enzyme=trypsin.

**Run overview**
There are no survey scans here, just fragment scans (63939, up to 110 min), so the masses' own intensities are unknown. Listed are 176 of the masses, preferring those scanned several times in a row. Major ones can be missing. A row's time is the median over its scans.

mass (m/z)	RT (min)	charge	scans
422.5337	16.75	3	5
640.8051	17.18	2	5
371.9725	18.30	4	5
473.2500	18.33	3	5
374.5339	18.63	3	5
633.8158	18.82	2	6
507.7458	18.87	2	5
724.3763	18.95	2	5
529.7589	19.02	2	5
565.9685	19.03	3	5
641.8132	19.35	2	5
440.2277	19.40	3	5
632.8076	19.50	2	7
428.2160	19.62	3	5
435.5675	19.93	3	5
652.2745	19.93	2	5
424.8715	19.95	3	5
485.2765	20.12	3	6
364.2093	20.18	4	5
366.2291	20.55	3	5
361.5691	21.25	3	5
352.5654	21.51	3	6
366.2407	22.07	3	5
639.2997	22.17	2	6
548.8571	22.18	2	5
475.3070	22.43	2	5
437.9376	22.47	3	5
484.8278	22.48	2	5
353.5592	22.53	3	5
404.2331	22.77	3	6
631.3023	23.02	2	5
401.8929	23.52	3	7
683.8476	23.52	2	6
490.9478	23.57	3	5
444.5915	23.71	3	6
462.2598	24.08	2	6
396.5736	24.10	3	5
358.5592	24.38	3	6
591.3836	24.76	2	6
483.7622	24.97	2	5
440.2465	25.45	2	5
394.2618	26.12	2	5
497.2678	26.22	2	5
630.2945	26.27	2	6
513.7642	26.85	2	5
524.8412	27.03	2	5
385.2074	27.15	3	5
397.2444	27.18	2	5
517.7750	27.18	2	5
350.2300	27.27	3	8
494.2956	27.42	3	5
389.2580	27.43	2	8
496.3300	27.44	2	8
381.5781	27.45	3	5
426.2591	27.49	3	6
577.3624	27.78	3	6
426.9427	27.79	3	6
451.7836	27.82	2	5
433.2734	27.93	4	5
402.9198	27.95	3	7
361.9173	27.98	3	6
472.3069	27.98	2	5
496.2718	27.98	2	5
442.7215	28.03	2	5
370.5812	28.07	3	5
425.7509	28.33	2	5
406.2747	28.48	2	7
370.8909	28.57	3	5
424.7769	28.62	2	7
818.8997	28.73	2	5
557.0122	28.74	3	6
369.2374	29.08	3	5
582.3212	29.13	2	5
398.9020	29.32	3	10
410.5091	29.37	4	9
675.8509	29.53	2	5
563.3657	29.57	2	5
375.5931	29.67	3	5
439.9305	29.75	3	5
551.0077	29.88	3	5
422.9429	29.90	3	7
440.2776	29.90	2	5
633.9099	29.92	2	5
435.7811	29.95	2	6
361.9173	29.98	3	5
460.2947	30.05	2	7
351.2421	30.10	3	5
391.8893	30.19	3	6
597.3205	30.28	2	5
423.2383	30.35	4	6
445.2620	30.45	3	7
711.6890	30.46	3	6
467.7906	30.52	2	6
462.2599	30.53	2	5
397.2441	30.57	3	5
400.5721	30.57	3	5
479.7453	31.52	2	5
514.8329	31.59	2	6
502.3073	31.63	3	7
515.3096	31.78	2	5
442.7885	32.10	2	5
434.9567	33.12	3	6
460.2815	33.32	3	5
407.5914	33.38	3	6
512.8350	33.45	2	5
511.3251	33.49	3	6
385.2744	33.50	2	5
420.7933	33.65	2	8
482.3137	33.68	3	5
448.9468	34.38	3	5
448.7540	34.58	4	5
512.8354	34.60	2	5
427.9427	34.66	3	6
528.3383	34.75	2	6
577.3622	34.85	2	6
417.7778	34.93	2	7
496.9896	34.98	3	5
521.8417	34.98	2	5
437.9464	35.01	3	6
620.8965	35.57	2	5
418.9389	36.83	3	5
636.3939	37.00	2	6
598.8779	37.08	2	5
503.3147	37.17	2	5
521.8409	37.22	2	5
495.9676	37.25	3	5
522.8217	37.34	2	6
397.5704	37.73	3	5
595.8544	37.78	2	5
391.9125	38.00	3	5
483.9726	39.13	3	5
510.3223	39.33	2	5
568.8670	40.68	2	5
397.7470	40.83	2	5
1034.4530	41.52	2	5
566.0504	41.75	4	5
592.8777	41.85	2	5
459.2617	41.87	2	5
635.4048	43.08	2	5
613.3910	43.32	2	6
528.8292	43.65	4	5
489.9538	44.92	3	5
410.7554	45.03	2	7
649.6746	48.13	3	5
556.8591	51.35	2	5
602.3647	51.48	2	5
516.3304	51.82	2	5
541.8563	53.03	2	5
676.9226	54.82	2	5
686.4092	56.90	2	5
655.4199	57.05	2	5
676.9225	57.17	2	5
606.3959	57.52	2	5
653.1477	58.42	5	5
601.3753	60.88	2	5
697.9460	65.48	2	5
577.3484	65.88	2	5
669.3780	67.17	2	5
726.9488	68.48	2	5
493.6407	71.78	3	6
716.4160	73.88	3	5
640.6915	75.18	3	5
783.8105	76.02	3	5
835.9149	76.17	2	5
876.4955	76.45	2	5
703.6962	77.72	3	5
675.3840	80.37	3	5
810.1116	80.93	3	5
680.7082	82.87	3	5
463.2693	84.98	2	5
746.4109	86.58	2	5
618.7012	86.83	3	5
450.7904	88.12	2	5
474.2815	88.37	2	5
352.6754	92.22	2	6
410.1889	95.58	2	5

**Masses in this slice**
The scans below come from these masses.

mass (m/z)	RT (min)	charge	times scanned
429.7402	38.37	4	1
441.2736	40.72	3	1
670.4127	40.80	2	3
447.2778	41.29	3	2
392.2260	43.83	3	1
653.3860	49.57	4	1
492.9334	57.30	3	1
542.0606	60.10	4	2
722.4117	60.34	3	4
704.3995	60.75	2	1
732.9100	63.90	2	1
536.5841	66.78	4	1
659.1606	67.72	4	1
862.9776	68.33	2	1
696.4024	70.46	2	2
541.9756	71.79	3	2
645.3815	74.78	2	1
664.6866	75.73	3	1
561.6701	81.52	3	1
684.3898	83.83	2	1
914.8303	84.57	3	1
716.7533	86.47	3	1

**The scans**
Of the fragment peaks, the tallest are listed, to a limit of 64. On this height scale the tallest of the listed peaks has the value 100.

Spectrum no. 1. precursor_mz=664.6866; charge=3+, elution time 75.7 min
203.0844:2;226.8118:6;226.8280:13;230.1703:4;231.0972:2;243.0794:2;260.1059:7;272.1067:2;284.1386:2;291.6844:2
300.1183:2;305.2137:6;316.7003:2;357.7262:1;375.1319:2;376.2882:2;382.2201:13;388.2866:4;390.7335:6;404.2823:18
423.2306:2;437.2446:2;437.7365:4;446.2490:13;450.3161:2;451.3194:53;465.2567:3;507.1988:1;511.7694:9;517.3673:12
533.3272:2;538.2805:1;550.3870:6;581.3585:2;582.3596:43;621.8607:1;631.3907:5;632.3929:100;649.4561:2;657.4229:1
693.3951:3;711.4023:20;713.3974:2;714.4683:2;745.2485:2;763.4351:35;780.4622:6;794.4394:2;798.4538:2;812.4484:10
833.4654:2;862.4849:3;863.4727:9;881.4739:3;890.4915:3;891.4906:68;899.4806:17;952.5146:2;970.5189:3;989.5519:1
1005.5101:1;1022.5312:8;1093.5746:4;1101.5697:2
Marked peaks:
mz,ion
451.3194,y1+
582.3596,y2+
291.6844,y2++
711.4023,y3+
812.4484,y4+
899.4806,y5+
970.5189,y6+
404.2823,b1+
517.3673,b2+
632.3929,b3+
763.4351,b4+
891.4906,b5+
1022.5312,b6+
1093.5746,b7+
693.3951,y3-H2O+
794.4394,y4-H2O+
881.4739,y5-H2O+
952.5146,y6-H2O+
1005.5101,b6-NH3+
376.2882,a1+
203.0844,internal-MA
231.0972,internal-TE
260.1059,internal-MQ
375.1319,internal-DMQ
305.2137,tag ion
Peptide candidates:
1) (+304.21)-VLDMQMASTEMK(+304.21) (confidence 99%)

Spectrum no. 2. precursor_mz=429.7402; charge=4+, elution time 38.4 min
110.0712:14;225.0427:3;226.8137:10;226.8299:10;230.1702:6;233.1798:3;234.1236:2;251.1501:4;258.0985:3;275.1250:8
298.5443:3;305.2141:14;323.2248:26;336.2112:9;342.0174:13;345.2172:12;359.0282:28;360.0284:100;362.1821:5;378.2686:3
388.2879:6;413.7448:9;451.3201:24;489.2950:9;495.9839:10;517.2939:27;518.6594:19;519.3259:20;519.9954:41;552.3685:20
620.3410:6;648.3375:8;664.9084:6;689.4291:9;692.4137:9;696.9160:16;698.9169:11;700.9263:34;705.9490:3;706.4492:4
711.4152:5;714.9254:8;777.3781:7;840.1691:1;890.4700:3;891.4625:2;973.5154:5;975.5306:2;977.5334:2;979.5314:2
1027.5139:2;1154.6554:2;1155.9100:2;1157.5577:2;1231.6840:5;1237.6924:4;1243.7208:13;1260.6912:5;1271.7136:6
Marked peaks:
mz,ion
451.3201,y1+
552.3685,y2+
689.4291,y3+
345.2172,y3++
413.7448,y4++
517.2939,b2+
648.3375,b3+
777.3781,b4+
890.4700,b5+
1027.5139,b6+
336.2112,y3-H2O++
489.2950,a2+
620.3410,a3+
110.0712,imm. H
305.2141,tag ion
Peptide candidates:
1) (+304.21)-Q(-17.03)TMEIHHTK(+304.21) (confidence 75%)

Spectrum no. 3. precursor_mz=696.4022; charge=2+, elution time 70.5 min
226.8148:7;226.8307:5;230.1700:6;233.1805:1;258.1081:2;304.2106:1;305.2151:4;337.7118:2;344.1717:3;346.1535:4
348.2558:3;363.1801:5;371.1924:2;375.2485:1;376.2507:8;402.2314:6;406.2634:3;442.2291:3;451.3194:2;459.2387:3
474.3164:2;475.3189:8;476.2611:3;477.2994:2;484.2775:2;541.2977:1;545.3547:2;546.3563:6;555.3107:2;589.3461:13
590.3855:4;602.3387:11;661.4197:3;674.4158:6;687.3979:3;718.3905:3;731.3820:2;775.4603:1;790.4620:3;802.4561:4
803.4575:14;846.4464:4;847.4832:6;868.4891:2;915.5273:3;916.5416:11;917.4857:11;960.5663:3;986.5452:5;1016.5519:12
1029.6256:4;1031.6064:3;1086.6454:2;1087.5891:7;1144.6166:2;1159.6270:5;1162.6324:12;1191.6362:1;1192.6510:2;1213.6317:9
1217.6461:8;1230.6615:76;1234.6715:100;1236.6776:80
Marked peaks:
mz,ion
363.1801,y3+
476.2611,y4+
589.3461,y5+
718.3905,y6+
846.4464,y7+
917.4857,y8+
1016.5519,y9+
376.2507,b1+
475.3189,b2+
546.3563,b3+
674.4158,b4+
803.4575,b5+
916.5416,b6+
1029.6256,b7+
1086.6454,b8+
346.1535,y3-NH3+
348.2558,a1+
775.4603,a5+
687.3979,p-H2O++
371.1924,internal-QEL
442.2291,internal-AQEL
484.2775,internal-QELI
305.2151,tag ion
Peptide candidates:
1) (+304.21)-AVAQELIGMR (confidence 99%)

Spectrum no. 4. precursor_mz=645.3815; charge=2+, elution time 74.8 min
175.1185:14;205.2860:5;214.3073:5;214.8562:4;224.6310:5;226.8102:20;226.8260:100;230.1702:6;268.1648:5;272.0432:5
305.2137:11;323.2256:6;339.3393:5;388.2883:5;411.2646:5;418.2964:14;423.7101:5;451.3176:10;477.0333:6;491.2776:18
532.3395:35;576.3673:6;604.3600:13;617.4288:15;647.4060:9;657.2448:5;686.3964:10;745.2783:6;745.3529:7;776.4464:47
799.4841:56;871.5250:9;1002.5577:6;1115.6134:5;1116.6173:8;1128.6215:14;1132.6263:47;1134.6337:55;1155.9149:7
Marked peaks:
mz,ion
175.1185,y1+
686.3964,y6+
799.4841,y7+
491.2776,b2+
604.3600,b3+
871.5250,b6+
1002.5577,b7+
576.3673,a3+
268.1648,internal-PLG
305.2137,tag ion
Peptide candidates:
1) (+304.21)-ADIPLGMIR (confidence 75%)

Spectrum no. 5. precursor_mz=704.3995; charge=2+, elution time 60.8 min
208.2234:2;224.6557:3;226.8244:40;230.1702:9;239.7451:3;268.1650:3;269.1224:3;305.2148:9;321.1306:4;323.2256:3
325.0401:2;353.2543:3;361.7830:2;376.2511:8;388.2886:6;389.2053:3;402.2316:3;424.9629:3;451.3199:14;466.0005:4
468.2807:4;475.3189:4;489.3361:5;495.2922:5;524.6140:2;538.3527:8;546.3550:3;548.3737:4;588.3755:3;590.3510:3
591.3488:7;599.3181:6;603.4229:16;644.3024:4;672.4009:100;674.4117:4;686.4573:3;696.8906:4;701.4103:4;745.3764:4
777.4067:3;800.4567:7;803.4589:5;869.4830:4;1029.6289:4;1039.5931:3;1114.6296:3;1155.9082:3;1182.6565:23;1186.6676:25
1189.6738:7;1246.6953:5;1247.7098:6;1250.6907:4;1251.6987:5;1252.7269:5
Compared with scan 3, the neutral mass is about 15.99 Da heavier. Recurring here: that scan's b1+, b2+, b3+, b4+, b5+ and b7+.
Marked peaks:
mz,ion
376.2511,b1+
475.3189,b2+
546.3550,b3+
674.4117,b4+
803.4589,b5+
1029.6289,b7+
869.4830,y8-CH4SO+
672.4009,p-CH4SO++
305.2148,tag ion
Peptide candidates:
1) (+304.21)-AVAQELIGM(+15.99)R (confidence 90%)

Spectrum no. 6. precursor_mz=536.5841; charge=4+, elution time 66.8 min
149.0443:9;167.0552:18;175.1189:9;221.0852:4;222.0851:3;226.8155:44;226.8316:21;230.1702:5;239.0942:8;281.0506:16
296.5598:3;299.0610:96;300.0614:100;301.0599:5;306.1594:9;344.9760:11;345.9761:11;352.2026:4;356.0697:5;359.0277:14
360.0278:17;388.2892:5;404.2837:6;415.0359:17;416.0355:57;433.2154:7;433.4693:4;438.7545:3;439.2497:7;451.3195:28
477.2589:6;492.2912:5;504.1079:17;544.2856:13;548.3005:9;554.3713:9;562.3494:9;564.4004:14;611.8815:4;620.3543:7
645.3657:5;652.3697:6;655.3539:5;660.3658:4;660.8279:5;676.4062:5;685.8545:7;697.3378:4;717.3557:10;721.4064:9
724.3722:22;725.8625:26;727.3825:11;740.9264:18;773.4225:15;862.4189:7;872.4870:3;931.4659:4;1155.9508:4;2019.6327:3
Marked peaks:
mz,ion
451.3195,y1+
564.4004,y2+
562.3494,b3+
554.3713,b5++
611.8815,b6++
676.4062,b7++
740.9264,b8++
Peptide candidates:
1) (+304.21)-GSLLK(+304.21)DEEVIK(+304.21) (confidence 90%)

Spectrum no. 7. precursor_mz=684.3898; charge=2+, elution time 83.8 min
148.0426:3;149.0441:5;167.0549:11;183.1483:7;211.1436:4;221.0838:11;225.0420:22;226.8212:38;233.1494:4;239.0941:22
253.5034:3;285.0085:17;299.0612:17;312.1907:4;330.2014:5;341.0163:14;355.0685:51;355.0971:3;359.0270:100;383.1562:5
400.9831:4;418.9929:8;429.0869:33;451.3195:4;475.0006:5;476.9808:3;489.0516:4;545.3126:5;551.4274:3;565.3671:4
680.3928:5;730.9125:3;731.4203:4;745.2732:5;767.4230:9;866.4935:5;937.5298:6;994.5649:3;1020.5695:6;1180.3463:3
Marked peaks:
mz,ion
233.1494,y2+
330.2014,y3+
565.3671,b2+
680.3928,b3+
767.4230,b4+
866.4935,b5+
937.5298,b6+
312.1907,y3-H2O+
1020.5695,b7-H2O+
Peptide candidates:
1) (+304.21)-FLN(+0.98)SVATPLT (confidence 90%)

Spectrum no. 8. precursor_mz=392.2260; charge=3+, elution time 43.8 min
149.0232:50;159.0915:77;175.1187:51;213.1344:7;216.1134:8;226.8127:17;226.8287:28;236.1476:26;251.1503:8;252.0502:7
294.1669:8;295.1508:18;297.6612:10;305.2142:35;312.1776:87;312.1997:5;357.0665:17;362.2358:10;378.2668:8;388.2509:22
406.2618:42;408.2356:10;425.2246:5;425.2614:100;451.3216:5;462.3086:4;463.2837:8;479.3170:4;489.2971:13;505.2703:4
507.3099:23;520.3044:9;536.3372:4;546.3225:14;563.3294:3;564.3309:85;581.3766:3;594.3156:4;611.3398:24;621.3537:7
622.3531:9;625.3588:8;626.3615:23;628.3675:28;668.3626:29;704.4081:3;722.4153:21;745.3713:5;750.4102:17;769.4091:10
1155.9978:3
Marked peaks:
mz,ion
175.1187,y1+
312.1776,y2+
425.2614,y3+
213.1344,y3++
611.3398,y4+
668.3626,y5+
769.4091,y6+
406.2618,b1+
507.3099,b2+
564.3309,b3+
750.4102,b4+
294.1669,y2-H2O+
295.1508,y2-NH3+
408.2356,y3-NH3+
594.3156,y4-NH3+
297.6612,y4-NH3++
489.2971,b2-H2O+
546.3225,b3-H2O+
378.2668,a1+
479.3170,a2+
536.3372,a3+
722.4153,a4+
251.1503,internal-IH
159.0915,imm. W
305.2142,tag ion
Peptide candidates:
1) (+304.21)-TTGWIHR (confidence 99%)

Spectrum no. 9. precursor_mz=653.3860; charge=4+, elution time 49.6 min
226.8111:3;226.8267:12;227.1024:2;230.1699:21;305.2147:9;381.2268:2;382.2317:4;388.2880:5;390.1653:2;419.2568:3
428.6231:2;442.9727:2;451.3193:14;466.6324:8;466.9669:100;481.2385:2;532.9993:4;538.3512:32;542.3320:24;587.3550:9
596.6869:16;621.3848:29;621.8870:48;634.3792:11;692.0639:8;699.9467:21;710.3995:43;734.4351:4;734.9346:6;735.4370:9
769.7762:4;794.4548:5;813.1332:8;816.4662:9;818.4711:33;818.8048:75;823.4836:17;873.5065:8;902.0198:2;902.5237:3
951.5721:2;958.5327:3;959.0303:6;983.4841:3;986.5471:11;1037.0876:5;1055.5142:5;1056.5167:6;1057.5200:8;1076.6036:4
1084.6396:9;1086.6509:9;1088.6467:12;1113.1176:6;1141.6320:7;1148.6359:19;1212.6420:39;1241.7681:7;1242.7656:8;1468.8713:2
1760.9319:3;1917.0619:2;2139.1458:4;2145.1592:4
Marked peaks:
mz,ion
451.3193,y1+
538.3512,y2+
710.3995,y4+
823.4836,y5+
986.5471,y6+
1212.6420,y8+
419.2568,b1+
428.6231,b3+++
699.9467,b4++
466.9669,b4+++
542.3320,b6+++
596.6869,b7+++
634.3792,b8+++
1037.0876,b10++
227.1024,internal-PE
390.1653,internal-PEY
305.2147,tag ion
Peptide candidates:
1) (+304.21)-NK(+304.21)K(+304.21)DPEYLGDSK(+304.21) (confidence 99%)

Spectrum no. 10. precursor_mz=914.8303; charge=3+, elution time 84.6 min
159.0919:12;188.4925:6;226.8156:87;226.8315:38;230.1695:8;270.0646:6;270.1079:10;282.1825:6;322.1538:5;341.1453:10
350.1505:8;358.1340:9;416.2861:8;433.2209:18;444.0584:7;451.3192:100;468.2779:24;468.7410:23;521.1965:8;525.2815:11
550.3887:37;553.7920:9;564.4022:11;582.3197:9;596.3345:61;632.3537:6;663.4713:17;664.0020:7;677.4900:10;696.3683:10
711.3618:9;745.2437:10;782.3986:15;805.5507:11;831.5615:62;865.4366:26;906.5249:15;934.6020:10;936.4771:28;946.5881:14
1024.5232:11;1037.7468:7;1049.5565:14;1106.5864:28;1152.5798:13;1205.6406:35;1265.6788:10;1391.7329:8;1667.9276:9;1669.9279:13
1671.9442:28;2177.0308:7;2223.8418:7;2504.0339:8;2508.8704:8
Marked peaks:
mz,ion
451.3192,y1+
550.3887,y2+
663.4713,y3+
831.5615,y5+
416.2861,y5++
946.5881,y6+
468.2779,b1+
596.3345,b2+
865.4366,b5+
936.4771,b6+
1049.5565,b7+
1106.5864,b8+
1205.6406,b9+
1391.7329,b10+
270.1079,internal-PGD
282.1825,internal-PAL
322.1538,internal-WY-CO
341.1453,internal-PGDA
350.1505,internal-WY
358.1340,internal-QND
521.1965,internal-YQND
159.0919,imm. W
Peptide candidates:
1) (+304.21)-YQPGDALGVWYQNDPALVK(+304.21) (confidence 99%)
Likely co-fragmented peptide: (+304.21)-YNEALEQLLK(+304.21) (2+), giving y2+ 564.4022, b2+ 582.3197, y3+ 677.4900, b3+ 711.3618, b4+ 782.3986, y4+ 805.5507, b6+ 1024.5232, b7+ 1152.5798

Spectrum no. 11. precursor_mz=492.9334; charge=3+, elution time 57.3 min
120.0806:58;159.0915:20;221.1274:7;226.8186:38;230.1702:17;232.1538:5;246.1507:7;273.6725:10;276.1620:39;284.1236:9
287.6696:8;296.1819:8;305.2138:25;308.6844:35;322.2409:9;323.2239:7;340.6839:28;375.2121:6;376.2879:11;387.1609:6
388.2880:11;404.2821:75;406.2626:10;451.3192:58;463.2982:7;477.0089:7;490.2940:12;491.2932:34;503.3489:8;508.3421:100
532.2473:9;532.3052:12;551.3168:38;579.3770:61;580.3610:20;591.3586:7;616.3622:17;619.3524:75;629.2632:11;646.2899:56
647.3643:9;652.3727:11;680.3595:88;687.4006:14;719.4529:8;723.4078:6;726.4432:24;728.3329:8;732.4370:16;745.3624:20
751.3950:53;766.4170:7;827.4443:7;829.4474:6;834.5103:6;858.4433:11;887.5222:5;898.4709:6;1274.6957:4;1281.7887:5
Marked peaks:
mz,ion
532.2473,y4+
646.2899,y5+
745.3624,y6+
858.4433,y7+
491.2932,b1+
619.3524,b2+
732.4370,b3+
387.1609,y3-NH3+
629.2632,y5-NH3+
728.3329,y6-NH3+
463.2982,a1+
591.3586,a2+
159.0915,imm. W
305.2138,tag ion
Peptide candidates:
1) (+304.21)-WQIVNQNDR (confidence 99%)

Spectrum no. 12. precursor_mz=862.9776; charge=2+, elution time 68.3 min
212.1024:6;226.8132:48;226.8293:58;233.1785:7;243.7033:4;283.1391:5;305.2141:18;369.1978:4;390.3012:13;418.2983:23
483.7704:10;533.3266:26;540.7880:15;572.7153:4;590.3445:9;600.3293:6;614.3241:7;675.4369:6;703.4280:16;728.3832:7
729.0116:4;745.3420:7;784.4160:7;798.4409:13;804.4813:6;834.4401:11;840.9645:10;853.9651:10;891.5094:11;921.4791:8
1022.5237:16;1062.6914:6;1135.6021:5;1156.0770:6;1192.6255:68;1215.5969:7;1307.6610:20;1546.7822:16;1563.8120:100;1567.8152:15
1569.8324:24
Marked peaks:
mz,ion
369.1978,y6++
834.4401,y7+
921.4791,y8+
1022.5237,y9+
1135.6021,y10+
1192.6255,y11+
1307.6610,y12+
418.2983,b1+
533.3266,b2+
590.3445,b3+
703.4280,b4+
804.4813,b5+
891.5094,b6+
390.3012,a1+
675.4369,a4+
853.9651,p-H2O++
283.1391,internal-PNA
305.2141,tag ion
Peptide candidates:
1) (+304.21)-IN(+0.98)GITSPNAYTLR (confidence 99%)

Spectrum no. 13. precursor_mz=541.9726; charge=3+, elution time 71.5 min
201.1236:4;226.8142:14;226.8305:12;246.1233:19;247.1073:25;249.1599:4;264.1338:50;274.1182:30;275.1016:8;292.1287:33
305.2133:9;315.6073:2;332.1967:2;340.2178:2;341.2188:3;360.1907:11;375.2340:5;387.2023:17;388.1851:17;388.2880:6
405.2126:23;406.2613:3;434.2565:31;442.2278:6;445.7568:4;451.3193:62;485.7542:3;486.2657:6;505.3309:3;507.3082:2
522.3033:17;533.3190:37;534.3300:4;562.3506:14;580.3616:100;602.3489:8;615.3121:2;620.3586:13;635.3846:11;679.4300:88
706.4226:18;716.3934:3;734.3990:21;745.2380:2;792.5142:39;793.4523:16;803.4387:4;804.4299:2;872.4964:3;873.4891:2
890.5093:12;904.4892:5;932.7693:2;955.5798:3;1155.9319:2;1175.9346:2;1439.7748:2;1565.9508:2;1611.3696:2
Marked peaks:
mz,ion
375.2340,y3+
522.3033,y4+
635.3846,y5+
706.4226,y6+
793.4523,y7+
890.5093,y8+
445.7568,y8++
434.2565,b1+
533.3190,b2+
620.3586,b3+
734.3990,b4+
872.4964,y8-H2O+
873.4891,y8-NH3+
602.3489,b3-H2O+
716.3934,b4-H2O+
406.2613,a1+
505.3309,a2+
332.1967,internal-AIF
305.2133,tag ion
Peptide candidates:
1) (+304.21)-EVSNPSAIFLSR (confidence 99%)

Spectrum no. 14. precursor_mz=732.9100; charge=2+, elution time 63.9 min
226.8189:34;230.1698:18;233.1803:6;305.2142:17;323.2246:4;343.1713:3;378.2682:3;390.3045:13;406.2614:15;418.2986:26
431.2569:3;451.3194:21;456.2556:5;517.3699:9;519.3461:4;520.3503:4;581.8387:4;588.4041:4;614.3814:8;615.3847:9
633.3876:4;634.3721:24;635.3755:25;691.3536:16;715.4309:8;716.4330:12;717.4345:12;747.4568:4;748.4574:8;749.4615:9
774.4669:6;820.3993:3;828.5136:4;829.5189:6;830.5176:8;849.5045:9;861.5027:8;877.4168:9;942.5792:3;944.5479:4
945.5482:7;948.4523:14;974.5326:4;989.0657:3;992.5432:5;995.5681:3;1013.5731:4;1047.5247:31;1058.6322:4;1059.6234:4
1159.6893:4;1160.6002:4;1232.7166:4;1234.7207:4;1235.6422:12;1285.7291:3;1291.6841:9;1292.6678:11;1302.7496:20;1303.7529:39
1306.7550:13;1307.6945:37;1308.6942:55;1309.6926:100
Marked peaks:
mz,ion
691.3536,y7+
820.3993,y8+
877.4168,y9+
948.4523,y10+
1047.5247,y11+
418.2986,b1+
517.3699,b2+
588.4041,b3+
774.4669,b5+
861.5027,b6+
992.5432,b7+
343.1713,y4-NH3+
456.2556,y5-NH3+
974.5326,b7-H2O+
390.3045,a1+
305.2142,tag ion
Peptide candidates:
1) (+304.21)-IVAGESMLGGAR (confidence 99%)
Likely co-fragmented peptide: (+304.21)-TIDITYK(+304.21) (2+), giving y1+ 451.3194, b2+ 519.3461, y2+ 614.3814, b3+ 634.3721, y3+ 715.4309, b4+ 747.4568, y4+ 828.5136

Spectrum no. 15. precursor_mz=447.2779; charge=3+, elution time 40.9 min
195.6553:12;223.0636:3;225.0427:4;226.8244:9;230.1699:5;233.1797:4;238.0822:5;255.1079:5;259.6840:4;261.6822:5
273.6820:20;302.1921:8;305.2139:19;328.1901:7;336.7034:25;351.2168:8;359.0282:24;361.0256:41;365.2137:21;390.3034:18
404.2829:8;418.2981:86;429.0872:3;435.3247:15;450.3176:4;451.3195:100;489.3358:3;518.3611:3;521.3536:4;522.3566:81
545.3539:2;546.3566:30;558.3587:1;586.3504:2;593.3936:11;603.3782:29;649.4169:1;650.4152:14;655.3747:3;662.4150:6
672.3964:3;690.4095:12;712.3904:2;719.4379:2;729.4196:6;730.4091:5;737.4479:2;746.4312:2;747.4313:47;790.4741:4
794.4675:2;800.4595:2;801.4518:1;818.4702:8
Marked peaks:
mz,ion
451.3195,y1+
522.3566,y2+
261.6822,y2++
593.3936,y3+
650.4152,y4+
737.4479,y5+
794.4675,y6+
418.2981,b1+
546.3566,b2+
603.3782,b3+
690.4095,b4+
747.4313,b5+
818.4702,b6+
719.4379,y5-H2O+
586.3504,b3-NH3+
672.3964,b4-H2O+
729.4196,b5-H2O+
730.4091,b5-NH3+
800.4595,b6-H2O+
390.3034,a1+
518.3611,a2+
662.4150,a4+
790.4741,a6+
305.2139,tag ion
Peptide candidates:
1) (+304.21)-IQGSGAAK(+304.21) (confidence 99%)

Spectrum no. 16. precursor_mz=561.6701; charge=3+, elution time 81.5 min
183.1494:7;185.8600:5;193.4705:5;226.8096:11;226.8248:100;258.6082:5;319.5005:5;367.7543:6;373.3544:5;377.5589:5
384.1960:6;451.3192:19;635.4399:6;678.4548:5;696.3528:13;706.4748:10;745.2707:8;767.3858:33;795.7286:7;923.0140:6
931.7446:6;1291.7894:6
Marked peaks:
mz,ion
451.3192,y1+
635.4399,y3+
706.4748,y4+
696.3528,b3+
767.3858,b4+
Peptide candidates:
1) (+304.21)-EDFAPLAAIK(+304.21) (confidence 99%)

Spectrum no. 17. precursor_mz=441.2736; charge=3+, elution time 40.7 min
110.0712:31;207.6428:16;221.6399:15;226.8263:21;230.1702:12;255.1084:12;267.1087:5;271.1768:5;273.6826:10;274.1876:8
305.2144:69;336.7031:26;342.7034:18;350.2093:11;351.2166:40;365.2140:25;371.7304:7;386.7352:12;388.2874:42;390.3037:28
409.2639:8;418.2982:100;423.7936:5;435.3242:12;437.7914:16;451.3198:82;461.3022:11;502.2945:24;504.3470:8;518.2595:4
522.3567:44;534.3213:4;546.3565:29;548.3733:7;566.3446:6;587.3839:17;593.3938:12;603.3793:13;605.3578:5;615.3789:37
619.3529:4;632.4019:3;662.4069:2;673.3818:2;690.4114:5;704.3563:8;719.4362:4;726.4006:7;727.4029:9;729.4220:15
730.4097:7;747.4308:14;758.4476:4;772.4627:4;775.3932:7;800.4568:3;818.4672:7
Marked peaks: nothing assigned
Peptide candidates: no reliable match

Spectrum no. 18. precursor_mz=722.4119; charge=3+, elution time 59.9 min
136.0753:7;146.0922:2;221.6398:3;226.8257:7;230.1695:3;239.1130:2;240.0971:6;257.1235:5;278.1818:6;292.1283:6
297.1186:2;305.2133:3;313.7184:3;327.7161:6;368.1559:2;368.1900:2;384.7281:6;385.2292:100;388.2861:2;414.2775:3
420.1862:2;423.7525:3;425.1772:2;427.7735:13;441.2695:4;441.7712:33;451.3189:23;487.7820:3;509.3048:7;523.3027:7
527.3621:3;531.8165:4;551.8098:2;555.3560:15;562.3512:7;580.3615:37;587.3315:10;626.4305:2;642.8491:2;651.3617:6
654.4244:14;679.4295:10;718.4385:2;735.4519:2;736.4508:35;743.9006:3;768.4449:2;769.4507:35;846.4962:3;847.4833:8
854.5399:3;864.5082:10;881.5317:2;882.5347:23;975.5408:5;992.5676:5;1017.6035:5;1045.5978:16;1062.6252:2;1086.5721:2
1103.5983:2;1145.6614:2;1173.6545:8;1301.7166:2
Marked peaks:
mz,ion
451.3189,y1+
580.3615,y2+
679.4295,y3+
736.4508,y4+
864.5082,y5+
992.5676,y6+
221.6398,b1++
555.3560,b2+
278.1818,b2++
654.4244,b3+
327.7161,b3++
769.4507,b4+
385.2292,b4++
882.5347,b5+
441.7712,b5++
1045.5978,b6+
523.3027,b6++
1173.6545,b7+
587.3315,b7++
1301.7166,b8+
651.3617,b8++
743.9006,b10++
562.3512,y2-H2O+
718.4385,y4-H2O+
846.4962,y5-H2O+
847.4833,y5-NH3+
423.7525,y5-H2O++
975.5408,y6-NH3+
487.7820,y6-H2O++
1103.5983,y7-NH3+
551.8098,y7-H2O++
642.8491,b8-NH3++
414.2775,a1+
527.3621,a2+
626.4305,a3+
854.5399,a5+
1017.6035,a6+
1145.6614,a7+
257.1235,internal-QQ
292.1283,internal-YQ
420.1862,internal-YQQ
441.2695,internal-LVDL
136.0753,imm. Y
305.2133,tag ion
Peptide candidates:
1) (+304.21)-HLVDLYQQQGVEK(+304.21) (confidence 99%)

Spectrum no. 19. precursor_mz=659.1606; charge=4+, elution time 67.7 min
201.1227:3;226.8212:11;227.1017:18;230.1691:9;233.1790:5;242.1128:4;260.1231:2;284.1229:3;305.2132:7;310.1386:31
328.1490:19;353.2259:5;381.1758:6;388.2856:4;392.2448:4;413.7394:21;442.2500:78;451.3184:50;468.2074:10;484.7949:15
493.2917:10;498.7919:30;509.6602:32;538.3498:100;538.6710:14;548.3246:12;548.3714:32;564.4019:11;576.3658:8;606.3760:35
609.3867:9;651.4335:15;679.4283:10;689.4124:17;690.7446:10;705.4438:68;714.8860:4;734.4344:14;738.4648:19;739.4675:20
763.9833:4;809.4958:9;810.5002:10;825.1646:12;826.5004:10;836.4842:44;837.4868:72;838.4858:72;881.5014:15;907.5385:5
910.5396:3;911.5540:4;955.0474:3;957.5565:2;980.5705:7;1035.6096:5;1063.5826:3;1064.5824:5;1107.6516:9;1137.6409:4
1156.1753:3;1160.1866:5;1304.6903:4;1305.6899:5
Marked peaks:
mz,ion
451.3184,y1+
564.4019,y2+
679.4283,y3+
907.5385,y5+
1107.6516,y7+
763.9833,b5++
509.6602,b5+++
538.6710,b6+++
576.3658,b7+++
609.3867,b8+++
1035.6096,b10++
690.7446,b10+++
305.2132,tag ion
Peptide candidates:
1) (+304.21)-K(+304.21)K(+304.21)ELN(+0.98)SIVEDLK(+304.21) (confidence 95%)

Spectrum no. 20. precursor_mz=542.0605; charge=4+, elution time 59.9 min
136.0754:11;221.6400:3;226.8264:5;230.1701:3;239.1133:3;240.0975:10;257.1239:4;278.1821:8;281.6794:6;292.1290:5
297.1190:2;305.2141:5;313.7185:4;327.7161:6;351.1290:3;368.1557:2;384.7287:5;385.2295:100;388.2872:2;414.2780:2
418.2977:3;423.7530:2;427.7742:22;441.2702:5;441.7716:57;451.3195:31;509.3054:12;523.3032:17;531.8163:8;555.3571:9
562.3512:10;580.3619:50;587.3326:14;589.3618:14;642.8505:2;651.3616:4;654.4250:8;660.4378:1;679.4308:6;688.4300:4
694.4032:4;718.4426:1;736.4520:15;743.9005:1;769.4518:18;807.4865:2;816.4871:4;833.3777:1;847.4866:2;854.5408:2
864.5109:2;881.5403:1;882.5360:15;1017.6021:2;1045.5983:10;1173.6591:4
The same neutral mass as scan 18, in a different charge state and at about the same time. Recurring here: that scan's b7++, b8++, b10++, y1+, y2+, y3+, y4+ and y5+.
Marked peaks:
mz,ion
451.3195,y1+
580.3619,y2+
679.4308,y3+
736.4520,y4+
864.5109,y5+
221.6400,b1++
555.3571,b2+
278.1821,b2++
654.4250,b3+
327.7161,b3++
769.4518,b4+
385.2295,b4++
882.5360,b5+
441.7716,b5++
1045.5983,b6+
523.3032,b6++
1173.6591,b7+
587.3326,b7++
651.3616,b8++
743.9005,b10++
562.3512,y2-H2O+
281.6794,y2-H2O++
718.4426,y4-H2O+
847.4866,y5-NH3+
423.7530,y5-H2O++
642.8505,b8-NH3++
414.2780,a1+
854.5408,a5+
1017.6021,a6+
257.1239,internal-QQ
292.1290,internal-YQ
441.2702,internal-LVDL
136.0754,imm. Y
305.2141,tag ion
Peptide candidates:
1) (+304.21)-HLVDLYQQQGVEK(+304.21) (confidence 99%)

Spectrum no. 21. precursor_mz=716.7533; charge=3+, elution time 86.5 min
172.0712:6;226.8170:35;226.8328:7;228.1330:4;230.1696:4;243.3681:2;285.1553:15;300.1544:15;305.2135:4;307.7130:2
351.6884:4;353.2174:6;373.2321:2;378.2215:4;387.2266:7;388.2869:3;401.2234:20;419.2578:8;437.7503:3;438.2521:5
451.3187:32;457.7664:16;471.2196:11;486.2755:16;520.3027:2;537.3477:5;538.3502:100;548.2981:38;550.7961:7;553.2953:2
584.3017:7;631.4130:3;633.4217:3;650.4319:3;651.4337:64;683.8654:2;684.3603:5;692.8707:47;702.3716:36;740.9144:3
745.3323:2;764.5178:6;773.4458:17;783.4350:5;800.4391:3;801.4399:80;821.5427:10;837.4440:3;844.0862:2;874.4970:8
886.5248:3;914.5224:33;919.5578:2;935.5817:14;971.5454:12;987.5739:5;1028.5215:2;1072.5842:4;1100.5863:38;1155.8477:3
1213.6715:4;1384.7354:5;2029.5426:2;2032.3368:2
Marked peaks:
mz,ion
451.3187,y1+
538.3502,y2+
651.4337,y3+
764.5178,y4+
821.5427,y5+
935.5817,y6+
419.2578,b1+
548.2981,b2+
702.3716,b4+
801.4399,b5+
914.5224,b6+
971.5454,b7+
1100.5863,b8+
1213.6715,b9+
1384.7354,b11+
633.4217,y3-H2O+
684.3603,b4-H2O+
783.4350,b5-H2O+
520.3027,a2+
773.4458,a5+
886.5248,a6+
172.0712,internal-NG
228.1330,internal-IN
285.1553,internal-ING
300.1544,internal-LGE
553.2953,internal-PGVLGE
305.2135,tag ion
Peptide candidates:
1) (+304.21)-NEPGVLGEINGLISK(+304.21) (confidence 99%)

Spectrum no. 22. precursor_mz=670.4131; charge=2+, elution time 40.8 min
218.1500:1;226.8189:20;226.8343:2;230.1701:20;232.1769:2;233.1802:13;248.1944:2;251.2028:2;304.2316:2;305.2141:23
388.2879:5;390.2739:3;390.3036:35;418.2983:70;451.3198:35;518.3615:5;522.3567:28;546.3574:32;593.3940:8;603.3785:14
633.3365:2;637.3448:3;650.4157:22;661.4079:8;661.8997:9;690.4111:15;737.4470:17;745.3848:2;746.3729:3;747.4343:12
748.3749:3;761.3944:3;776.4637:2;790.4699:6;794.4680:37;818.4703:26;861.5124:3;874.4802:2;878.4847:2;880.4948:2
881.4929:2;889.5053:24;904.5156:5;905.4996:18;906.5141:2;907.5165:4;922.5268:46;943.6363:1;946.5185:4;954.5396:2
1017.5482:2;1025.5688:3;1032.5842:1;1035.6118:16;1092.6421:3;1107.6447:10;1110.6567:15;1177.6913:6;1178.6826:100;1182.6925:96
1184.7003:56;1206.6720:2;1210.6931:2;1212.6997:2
The same neutral mass as scan 15, at another charge and at about the same time. Recurring here: that scan's b5+, b6+, y1+, y2+, y3+, y4+, y5+ and y6+.
Marked peaks:
mz,ion
451.3198,y1+
522.3567,y2+
593.3940,y3+
650.4157,y4+
737.4470,y5+
794.4680,y6+
922.5268,y7+
418.2983,b1+
546.3574,b2+
603.3785,b3+
690.4111,b4+
747.4343,b5+
818.4703,b6+
889.5053,b7+
776.4637,y6-H2O+
904.5156,y7-H2O+
905.4996,y7-NH3+
390.3036,a1+
518.3615,a2+
790.4699,a6+
861.5124,a7+
661.4079,p-H2O++
661.8997,p-NH3++
305.2141,tag ion
Peptide candidates:
1) (+304.21)-IQGSGAAK(+304.21) (confidence 99%)

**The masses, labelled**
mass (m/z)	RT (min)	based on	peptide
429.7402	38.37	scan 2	(+304.21)-Q(-17.03)TMEIHHTK(+304.21) (uncertain)
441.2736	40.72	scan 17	unlabelled
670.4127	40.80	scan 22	(+304.21)-IQGSGAAK(+304.21)
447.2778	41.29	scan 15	(+304.21)-IQGSGAAK(+304.21)
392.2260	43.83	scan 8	(+304.21)-TTGWIHR
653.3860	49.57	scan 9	(+304.21)-NK(+304.21)K(+304.21)DPEYLGDSK(+304.21)
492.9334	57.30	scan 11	(+304.21)-WQIVNQNDR
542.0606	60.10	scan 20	(+304.21)-HLVDLYQQQGVEK(+304.21)
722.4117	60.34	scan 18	(+304.21)-HLVDLYQQQGVEK(+304.21)
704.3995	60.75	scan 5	(+304.21)-AVAQELIGM(+15.99)R
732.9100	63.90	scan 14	(+304.21)-IVAGESMLGGAR
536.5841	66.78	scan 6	(+304.21)-GSLLK(+304.21)DEEVIK(+304.21)
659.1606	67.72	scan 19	(+304.21)-K(+304.21)K(+304.21)ELN(+0.98)SIVEDLK(+304.21)
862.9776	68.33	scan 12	(+304.21)-IN(+0.98)GITSPNAYTLR
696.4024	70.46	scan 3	(+304.21)-AVAQELIGMR
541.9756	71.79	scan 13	(+304.21)-EVSNPSAIFLSR
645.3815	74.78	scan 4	(+304.21)-ADIPLGMIR (uncertain)
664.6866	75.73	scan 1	(+304.21)-VLDMQMASTEMK(+304.21)
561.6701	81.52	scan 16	(+304.21)-EDFAPLAAIK(+304.21)
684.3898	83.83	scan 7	(+304.21)-FLN(+0.98)SVATPLT
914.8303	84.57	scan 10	(+304.21)-YQPGDALGVWYQNDPALVK(+304.21)
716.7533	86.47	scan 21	(+304.21)-NEPGVLGEINGLISK(+304.21)